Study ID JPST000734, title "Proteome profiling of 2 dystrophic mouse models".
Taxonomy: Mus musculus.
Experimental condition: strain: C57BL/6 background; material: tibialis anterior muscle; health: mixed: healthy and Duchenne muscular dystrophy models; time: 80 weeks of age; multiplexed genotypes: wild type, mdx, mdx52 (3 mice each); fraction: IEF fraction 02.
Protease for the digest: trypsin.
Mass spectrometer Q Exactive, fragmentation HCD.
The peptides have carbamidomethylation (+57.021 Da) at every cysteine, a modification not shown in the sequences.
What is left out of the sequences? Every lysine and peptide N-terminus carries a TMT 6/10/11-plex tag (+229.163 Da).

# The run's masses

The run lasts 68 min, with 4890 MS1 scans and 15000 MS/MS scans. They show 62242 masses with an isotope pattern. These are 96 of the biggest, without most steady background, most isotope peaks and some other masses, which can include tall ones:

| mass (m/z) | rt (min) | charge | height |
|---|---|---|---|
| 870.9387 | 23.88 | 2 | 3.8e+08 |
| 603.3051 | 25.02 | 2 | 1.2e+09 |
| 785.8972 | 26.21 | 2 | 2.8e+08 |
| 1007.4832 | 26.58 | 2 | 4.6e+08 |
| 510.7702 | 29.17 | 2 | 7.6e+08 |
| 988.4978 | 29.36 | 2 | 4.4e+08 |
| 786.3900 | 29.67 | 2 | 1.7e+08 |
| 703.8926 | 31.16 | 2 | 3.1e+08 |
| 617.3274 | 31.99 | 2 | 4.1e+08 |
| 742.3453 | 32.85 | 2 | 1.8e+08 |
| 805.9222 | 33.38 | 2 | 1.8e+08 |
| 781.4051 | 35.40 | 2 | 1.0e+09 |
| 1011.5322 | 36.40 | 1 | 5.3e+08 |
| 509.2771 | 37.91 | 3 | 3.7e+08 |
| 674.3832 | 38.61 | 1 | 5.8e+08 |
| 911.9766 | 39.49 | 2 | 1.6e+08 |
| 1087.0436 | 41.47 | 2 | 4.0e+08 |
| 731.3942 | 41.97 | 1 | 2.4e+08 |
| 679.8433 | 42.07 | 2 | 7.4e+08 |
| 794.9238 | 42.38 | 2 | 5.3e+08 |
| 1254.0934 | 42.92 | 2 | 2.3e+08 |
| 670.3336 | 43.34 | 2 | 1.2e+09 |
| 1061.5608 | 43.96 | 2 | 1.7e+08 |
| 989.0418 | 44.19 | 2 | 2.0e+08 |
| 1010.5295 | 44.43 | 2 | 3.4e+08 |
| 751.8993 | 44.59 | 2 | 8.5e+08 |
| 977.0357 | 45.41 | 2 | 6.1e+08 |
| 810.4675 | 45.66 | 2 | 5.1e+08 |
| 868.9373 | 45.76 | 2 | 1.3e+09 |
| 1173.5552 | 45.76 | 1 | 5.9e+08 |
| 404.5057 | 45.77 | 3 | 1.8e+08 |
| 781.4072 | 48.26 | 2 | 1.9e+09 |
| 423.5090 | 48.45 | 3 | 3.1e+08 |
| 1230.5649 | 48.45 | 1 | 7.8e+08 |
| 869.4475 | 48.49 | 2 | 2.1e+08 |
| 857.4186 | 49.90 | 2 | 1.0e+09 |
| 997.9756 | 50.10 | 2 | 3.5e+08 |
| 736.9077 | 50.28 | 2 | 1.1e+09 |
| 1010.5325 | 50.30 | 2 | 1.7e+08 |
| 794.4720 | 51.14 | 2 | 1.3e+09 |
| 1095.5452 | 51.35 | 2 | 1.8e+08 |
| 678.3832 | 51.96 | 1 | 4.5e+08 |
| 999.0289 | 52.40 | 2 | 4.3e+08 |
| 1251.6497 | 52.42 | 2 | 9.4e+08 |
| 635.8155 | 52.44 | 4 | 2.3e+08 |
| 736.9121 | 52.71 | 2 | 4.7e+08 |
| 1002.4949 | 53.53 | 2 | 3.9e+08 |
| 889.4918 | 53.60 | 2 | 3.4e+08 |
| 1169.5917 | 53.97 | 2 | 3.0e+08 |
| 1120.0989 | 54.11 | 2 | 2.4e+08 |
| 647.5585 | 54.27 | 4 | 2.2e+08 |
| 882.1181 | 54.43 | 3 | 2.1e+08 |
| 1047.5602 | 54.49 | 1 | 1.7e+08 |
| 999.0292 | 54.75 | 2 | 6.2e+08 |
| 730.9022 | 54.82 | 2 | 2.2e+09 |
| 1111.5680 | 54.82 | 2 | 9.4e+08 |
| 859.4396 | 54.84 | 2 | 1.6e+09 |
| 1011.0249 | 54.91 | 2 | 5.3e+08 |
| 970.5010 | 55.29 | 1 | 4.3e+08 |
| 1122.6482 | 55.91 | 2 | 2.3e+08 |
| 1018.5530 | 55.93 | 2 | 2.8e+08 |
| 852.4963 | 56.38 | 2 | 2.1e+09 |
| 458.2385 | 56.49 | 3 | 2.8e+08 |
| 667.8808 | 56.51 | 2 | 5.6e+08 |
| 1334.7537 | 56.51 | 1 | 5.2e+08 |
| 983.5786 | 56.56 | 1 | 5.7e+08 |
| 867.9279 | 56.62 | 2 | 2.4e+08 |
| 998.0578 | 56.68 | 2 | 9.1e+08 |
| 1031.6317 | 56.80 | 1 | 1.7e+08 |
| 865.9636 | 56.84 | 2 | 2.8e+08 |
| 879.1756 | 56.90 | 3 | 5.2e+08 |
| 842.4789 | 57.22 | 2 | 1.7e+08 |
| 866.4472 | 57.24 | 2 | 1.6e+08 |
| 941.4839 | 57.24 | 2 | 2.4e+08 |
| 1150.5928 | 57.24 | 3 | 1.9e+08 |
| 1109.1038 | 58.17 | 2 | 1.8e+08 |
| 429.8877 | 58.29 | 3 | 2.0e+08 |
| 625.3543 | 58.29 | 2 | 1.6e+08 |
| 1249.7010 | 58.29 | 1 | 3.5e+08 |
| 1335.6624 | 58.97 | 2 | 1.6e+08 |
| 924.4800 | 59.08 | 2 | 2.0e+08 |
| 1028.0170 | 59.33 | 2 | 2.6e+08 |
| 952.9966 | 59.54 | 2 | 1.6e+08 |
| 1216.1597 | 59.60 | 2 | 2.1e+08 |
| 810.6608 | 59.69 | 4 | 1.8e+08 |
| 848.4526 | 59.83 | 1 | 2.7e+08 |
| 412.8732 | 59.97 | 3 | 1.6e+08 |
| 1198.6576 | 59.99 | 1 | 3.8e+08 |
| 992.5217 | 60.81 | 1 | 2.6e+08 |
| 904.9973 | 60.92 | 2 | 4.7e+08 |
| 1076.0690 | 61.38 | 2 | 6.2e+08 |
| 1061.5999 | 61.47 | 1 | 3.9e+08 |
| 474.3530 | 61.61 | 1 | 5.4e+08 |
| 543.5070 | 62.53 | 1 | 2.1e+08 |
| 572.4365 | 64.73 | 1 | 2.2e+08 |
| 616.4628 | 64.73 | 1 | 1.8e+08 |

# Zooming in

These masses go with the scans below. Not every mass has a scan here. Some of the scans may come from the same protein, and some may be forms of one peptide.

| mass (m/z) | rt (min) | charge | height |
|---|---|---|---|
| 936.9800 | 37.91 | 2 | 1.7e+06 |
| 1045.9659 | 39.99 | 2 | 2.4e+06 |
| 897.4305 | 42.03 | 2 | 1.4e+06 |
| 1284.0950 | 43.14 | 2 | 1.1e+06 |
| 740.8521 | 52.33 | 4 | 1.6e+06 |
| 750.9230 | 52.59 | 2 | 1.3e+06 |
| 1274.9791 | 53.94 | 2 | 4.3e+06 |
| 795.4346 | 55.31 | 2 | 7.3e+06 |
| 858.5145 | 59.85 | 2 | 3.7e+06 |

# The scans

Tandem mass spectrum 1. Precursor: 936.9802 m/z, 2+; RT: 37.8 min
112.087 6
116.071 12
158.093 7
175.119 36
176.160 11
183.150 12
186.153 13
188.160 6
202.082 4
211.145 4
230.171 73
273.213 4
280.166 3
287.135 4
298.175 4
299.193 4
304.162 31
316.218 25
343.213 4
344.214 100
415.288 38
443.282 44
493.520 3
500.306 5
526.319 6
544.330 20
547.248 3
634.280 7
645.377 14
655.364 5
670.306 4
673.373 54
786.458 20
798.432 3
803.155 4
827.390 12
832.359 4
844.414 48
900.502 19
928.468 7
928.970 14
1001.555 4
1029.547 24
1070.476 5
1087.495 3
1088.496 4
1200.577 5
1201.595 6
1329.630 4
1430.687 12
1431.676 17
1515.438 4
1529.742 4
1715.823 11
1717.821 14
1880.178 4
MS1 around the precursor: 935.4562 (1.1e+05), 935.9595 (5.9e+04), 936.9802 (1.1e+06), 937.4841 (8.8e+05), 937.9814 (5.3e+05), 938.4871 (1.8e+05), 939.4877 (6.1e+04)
Interpreted peaks:
mz,ion
175.119,y1 +R
304.162,y2 +E
547.248,y4 +NE
634.280,y5 +S
844.414,y7 +PL
1087.495,y9 +NE
1200.577,y10 +L
1329.630,y11 +E
1430.687,y12 +T
1529.742,y13 +V
344.214,b1 +N
443.282,b2 +V
544.330,b3 +T
673.373,b4 +E
786.458,b5 +L
900.502,b6 +N
1029.547,b7 +E
158.093,y1-NH3
287.135,y2-NH3
827.390,y7-NH3
1070.476,y9-NH3
526.319,b3-H2O
655.364,b4-H2O
316.218,a1
415.288,a2
645.377,a4
928.468,prec-NH3++
183.150,int(PL-CO)
202.082,int(SN)
211.145,int(PL)
280.166,int(PLS-H2O)
298.175,int(PLS)
670.306,int(PLSNEE)
112.087,immonium R-NH3
230.171,tag ion
928.970,prec-NH3++ isotope
1088.496,y9 isotope
Top candidate: NVTELNEPLSNEER
Confidence in the match: 99%
Other candidates: none close

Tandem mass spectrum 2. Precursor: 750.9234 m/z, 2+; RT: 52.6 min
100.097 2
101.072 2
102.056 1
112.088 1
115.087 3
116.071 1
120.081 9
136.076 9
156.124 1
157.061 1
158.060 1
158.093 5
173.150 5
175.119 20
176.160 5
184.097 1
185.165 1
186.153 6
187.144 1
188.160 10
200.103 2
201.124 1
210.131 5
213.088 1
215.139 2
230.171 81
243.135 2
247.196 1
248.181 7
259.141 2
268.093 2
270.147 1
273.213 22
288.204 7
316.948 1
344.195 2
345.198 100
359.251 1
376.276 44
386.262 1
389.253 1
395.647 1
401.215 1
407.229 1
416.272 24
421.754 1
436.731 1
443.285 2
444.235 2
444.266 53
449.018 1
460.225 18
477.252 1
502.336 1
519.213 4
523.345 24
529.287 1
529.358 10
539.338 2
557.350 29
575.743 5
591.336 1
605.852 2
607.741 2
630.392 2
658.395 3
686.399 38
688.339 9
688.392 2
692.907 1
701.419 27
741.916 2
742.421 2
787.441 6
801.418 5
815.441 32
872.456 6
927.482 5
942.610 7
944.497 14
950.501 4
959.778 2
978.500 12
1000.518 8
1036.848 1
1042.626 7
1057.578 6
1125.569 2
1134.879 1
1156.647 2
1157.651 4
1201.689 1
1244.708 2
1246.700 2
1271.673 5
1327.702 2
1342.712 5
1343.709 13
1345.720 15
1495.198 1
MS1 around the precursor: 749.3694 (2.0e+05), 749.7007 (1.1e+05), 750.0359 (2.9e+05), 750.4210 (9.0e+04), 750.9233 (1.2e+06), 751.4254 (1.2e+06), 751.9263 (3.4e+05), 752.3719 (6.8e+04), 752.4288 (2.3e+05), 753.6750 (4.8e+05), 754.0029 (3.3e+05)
Interpreted peaks:
mz,ion
376.276,y1 +K
523.345,y2 +F
944.497,y5 +EEY
1057.578,y6 +I
1156.647,y7 +V
345.198,b1 +D
444.266,b2 +V
557.350,b3 +I
686.399,b4 +E
815.441,b5 +E
978.500,b6 +Y
1125.569,b7 +F
359.251,y1-NH3
539.338,b3-H2O
416.272,a2
529.358,a3
658.395,a4
787.441,a5
950.501,a6
741.916,prec-H2O++
215.139,int(IE-CO)
243.135,int(IE)
102.056,immonium E
120.081,immonium F
136.076,immonium Y
230.171,tag ion
742.421,prec-H2O++ isotope
Top candidate: DVIEEYFK
Confidence in the match: 99%
Other candidates: none close

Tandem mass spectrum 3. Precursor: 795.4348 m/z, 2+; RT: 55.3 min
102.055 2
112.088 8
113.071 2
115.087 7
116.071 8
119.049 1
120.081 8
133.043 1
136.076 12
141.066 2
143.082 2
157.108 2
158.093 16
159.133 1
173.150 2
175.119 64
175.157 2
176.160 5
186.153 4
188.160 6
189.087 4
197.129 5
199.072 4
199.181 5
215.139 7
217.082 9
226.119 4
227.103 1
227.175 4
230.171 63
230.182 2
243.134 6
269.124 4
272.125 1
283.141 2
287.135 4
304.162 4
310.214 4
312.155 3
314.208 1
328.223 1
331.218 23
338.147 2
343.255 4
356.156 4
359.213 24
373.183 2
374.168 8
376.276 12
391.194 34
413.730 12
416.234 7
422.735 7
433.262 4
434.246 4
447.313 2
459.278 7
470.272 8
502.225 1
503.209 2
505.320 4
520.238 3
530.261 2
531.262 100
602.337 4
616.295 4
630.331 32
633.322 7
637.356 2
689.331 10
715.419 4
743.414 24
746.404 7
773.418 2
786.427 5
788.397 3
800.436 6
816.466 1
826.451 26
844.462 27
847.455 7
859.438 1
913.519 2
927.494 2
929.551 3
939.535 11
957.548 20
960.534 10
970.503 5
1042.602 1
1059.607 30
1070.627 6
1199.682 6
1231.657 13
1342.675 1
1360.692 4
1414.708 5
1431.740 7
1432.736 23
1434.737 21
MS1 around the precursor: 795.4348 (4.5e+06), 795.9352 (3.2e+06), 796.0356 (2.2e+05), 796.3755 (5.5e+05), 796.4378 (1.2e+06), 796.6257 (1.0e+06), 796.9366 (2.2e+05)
Interpreted peaks:
mz,ion
175.119,y1 +R
304.162,y2 +E
391.194,y3 +S
520.238,y4 +E
633.322,y5 +L
746.404,y6 +L
847.455,y7 +T
960.534,y8 +L
1059.607,y9 +V
1231.657,y11 +GD
359.213,b1 +E
416.234,b2 +G
531.262,b3 +D
630.331,b4 +V
743.414,b5 +L
844.462,b6 +T
957.548,b7 +L
1070.627,b8 +L
1199.682,b9 +E
157.108,y1-H2O
158.093,y1-NH3
287.135,y2-NH3
373.183,y3-H2O
374.168,y3-NH3
502.225,y4-H2O
503.209,y4-NH3
616.295,y5-NH3
826.451,b6-H2O
939.535,b7-H2O
331.218,a1
602.337,a4
715.419,a5
816.466,a6
929.551,a7
786.427,prec-H2O++
189.087,int(ES-CO)
197.129,int(LT-H2O)
199.072,int(ES-H2O)
199.181,int(LL-CO)
215.139,int(LT)
217.082,int(ES)
227.175,int(LL)
243.134,int(LE)
272.125,int(GDV)
310.214,int(LTL-H2O)
314.208,int(VLT)
328.223,int(LTL)
102.055,immonium E
112.088,immonium R-NH3
230.171,tag ion
Top candidate: EGDVLTLLESER
Confidence in the match: 99%
Other candidates: none close

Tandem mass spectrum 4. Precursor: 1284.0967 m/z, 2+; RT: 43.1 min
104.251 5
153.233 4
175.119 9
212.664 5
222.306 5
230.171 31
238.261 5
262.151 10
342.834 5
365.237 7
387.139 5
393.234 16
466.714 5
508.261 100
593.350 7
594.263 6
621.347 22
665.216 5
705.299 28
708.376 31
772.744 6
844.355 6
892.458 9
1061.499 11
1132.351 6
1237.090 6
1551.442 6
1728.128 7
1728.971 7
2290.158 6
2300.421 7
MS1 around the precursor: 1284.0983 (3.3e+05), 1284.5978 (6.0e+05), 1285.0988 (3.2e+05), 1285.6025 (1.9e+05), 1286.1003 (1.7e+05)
Interpreted peaks:
mz,ion
175.119,y1 +R
262.151,y2 +S
705.299,y6
1061.499,y10
393.234,b1 +Y
508.261,b2 +D
621.347,b3 +I
708.376,b4 +S
892.458,b6 +PS
365.237,a1
593.350,a3
230.171,tag ion
Top candidate: YDISPSPESEGDSAVVPGCESR
Confidence in the match: 90%
Other candidates: none close

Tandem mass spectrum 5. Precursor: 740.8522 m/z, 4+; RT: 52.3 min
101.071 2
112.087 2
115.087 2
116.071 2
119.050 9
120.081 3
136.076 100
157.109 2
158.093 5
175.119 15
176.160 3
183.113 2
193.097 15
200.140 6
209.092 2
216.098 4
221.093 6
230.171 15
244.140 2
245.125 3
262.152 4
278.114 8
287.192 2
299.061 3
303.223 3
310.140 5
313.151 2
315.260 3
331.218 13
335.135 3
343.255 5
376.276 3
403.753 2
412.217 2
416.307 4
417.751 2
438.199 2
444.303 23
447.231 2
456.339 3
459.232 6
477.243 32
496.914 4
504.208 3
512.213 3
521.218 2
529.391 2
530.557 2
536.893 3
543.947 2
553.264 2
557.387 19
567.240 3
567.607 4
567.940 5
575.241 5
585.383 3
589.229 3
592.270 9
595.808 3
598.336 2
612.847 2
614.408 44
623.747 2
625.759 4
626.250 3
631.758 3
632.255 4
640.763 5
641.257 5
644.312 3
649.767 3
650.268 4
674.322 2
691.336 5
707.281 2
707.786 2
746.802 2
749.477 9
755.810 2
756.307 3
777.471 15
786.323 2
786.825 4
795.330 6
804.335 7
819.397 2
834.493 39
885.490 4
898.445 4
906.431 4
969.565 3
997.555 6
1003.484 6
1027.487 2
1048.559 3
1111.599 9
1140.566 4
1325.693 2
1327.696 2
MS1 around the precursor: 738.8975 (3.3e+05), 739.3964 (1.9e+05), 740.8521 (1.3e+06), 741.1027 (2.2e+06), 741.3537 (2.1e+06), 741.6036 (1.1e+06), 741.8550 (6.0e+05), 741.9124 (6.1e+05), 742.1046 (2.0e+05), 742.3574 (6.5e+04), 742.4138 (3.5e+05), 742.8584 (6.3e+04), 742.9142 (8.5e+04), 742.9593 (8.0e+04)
Interpreted peaks:
mz,ion
175.119,y1 +R
262.152,y2 +S
477.243,y4 +SQ
592.270,y5 +D
691.336,y6 +V
819.397,y7 +Q
906.431,y8 +S
1003.484,y9 +P
649.767,y11++ +QE(+37.95)
707.281,y12++ +D
755.810,y13++ +P
804.335,y14++ +P
331.218,b1 +T
444.303,b2 +L
557.387,b3 +L
614.408,b4 +G
777.471,b5 +Y
834.493,b6 +G
997.555,b7 +Y
1111.599,b8 +N
157.109,y1-H2O
158.093,y1-NH3
244.140,y2-H2O
245.125,y2-NH3
459.232,y4-H2O
575.241,y5-NH3
640.763,y11-H2O++
641.257,y11-NH3++
746.802,y13-H2O++
795.330,y14-H2O++
303.223,a1
416.307,a2
529.391,a3
749.477,a5
969.565,a7
193.097,int(GY-CO)
216.098,int(SQ)
221.093,int(GY)
278.114,int(YN)
310.140,int(PPD)
313.151,int(PSQ)
335.135,int(GYN)
412.217,int(PSQV)
438.199,int(PPDQ)
101.071,immonium Q
112.087,immonium R-NH3
136.076,immonium Y
230.171,tag ion
650.268,y11++ isotope
707.786,y12++ isotope
756.307,y13++ isotope
Top candidate: TLLGYGYNIEPPDQEPSQVDSQSR plus a calcium ion in place of two protons (+37.947 Da), site not determined
Confidence in the match: 90%
Other candidates: none close

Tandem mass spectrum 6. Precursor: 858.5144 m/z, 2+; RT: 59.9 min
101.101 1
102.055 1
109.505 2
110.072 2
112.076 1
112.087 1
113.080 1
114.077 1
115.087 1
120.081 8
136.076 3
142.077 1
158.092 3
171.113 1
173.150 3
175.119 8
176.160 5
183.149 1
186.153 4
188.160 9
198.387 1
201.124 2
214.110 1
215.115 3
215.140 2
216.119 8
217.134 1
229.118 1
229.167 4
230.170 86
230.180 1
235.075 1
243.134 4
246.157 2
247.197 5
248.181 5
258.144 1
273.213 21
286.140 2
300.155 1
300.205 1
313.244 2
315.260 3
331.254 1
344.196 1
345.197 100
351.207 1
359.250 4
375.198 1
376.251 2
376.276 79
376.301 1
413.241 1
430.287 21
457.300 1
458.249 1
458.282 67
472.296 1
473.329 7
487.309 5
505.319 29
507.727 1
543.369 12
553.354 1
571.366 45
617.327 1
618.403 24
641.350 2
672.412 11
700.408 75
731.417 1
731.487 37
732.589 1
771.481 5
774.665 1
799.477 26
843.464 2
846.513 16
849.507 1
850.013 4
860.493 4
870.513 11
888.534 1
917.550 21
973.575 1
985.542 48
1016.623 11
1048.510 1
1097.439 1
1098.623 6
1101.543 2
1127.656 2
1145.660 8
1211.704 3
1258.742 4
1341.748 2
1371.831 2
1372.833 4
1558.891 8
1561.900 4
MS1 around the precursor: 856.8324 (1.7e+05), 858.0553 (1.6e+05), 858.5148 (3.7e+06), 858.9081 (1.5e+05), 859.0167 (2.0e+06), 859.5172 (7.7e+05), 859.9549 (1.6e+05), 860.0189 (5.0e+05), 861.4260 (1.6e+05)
Interpreted peaks:
mz,ion
376.276,y1 +K
505.319,y2 +E
618.403,y3 +L
731.487,y4 +I
846.513,y5 +D
917.550,y6 +A
1016.623,y7 +V
1145.660,y8 +E
1258.742,y9 +L
1371.831,y10 +L
345.197,b1 +D
458.282,b2 +L
571.366,b3 +L
700.408,b4 +E
799.477,b5 +V
870.513,b6 +A
985.542,b7 +D
1098.623,b8 +I
1211.704,b9 +L
359.250,y1-NH3
487.309,y2-H2O
1127.656,y8-H2O
553.354,b3-H2O
430.287,a2
543.369,a3
672.412,a4
771.481,a5
849.507,prec-H2O++
171.113,int(VA)
201.124,int(EV-CO)
215.140,int(LE-CO)
229.118,int(EV)
243.134,int(LE)
286.140,int(VAD)
300.155,int(EVA)
413.241,int(LEVA)
102.055,immonium E
230.170,tag ion
Top candidate: DLLEVADILEK
Confidence in the match: 99%
Other candidates: none close

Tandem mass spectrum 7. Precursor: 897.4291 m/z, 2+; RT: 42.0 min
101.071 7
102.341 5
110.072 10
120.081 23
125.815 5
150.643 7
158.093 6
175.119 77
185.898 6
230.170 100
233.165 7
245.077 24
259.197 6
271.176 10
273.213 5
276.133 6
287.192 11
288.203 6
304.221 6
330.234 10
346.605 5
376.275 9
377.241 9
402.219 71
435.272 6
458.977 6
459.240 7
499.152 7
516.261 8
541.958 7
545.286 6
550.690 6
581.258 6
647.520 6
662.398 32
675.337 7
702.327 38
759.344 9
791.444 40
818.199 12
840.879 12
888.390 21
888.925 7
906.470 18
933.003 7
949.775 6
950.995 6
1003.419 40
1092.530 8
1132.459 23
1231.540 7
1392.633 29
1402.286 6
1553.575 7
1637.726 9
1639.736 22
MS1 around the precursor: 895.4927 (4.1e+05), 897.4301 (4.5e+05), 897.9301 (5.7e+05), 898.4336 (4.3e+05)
Interpreted peaks:
mz,ion
175.119,y1 +R
288.203,y2 +L
435.272,y3 +F
662.398,y5 +VQ
791.444,y6 +E
906.470,y7 +D
1092.530,y9 +GE
1392.633,y13
287.192,b1 +G
402.219,b2 +D
459.240,b3 +G
516.261,b4 +G
702.327,b6 +GE
759.344,b7 +G
888.390,b8 +E
1003.419,b9 +D
1132.459,b10 +E
158.093,y1-NH3
271.176,y2-NH3
259.197,a1
245.077,int(ED)
276.133,int(QF)
101.071,immonium Q
120.081,immonium F
230.170,tag ion
Top candidate: GDGGGEGEDEVQFLR
Confidence in the match: 99%
Other candidates: none close

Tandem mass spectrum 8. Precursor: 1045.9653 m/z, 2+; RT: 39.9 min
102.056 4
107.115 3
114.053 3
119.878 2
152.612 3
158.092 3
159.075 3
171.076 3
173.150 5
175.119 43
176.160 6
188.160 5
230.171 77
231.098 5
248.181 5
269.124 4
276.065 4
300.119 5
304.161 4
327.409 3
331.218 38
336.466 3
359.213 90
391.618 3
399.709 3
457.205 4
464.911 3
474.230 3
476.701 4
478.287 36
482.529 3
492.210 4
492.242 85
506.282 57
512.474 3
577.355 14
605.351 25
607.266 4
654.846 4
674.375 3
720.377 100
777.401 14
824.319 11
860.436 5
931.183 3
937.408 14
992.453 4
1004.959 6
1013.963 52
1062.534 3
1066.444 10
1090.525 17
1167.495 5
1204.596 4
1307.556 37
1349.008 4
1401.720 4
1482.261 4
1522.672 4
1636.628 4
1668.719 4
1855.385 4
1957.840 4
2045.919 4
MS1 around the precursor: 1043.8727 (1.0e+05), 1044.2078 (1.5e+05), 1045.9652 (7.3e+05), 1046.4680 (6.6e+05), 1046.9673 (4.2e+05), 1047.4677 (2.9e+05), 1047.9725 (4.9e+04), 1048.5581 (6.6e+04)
Interpreted peaks:
mz,ion
175.119,y1 +R
304.161,y2 +E
492.242,y4 +ST
607.266,y5 +D
824.319,y7 +GC
937.408,y8 +L
1066.444,y9 +E
1167.495,y10 +T
359.213,b1 +E
506.282,b2 +F
605.351,b3 +V
720.377,b4 +D
777.401,b5 +G
158.092,y1-NH3
474.230,y4-H2O
1307.556,y12-CH4SO
860.436,b6-CH4SO
1090.525,b8-CH4SO
1668.719,b13-H2O
331.218,a1
478.287,a2
577.355,a3
1013.963,prec-CH4SO++
231.098,int(TE)
276.065,int(CD)
102.056,immonium E
230.171,tag ion
Top candidate: EFVDGM(+15.99)TELGCDSTER
Confidence in the match: 99%
Other candidates: none close

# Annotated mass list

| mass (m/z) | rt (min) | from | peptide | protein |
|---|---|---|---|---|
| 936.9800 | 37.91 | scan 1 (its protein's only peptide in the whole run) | NVTELNEPLSNEER | Ywhag (rests on one peptide) |
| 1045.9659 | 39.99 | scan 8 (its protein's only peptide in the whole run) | EFVDGM(+15.99)TELGCDSTER | Dcun1d2 (rests on one peptide) |
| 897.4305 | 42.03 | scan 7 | GDGGGEGEDEVQFLR | Ryr1 |
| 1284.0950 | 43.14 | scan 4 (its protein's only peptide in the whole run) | YDISPSPESEGDSAVVPGCESR | Txlnb (rests on one peptide) |
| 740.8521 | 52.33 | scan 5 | TLLGYGYNIEPPDQEPSQVDSQSR with a calcium ion in place of two protons (+37.947 Da) (unlocalised) | Ryr1 |
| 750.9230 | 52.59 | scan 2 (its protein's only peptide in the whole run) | DVIEEYFK | Rps12 (rests on one peptide) |
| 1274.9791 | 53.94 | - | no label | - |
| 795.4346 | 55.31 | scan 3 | EGDVLTLLESER | Rps28 |
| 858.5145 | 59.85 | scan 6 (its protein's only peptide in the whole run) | DLLEVADILEK | Grpel1 (rests on one peptide) |

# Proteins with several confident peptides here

- Scans 5 and 7: 2 peptides of Ryanodine receptor 1 (Ryr1, E9PZQ0). These scans cover residues 2-16 and 1046-1069 of its 5035 residues.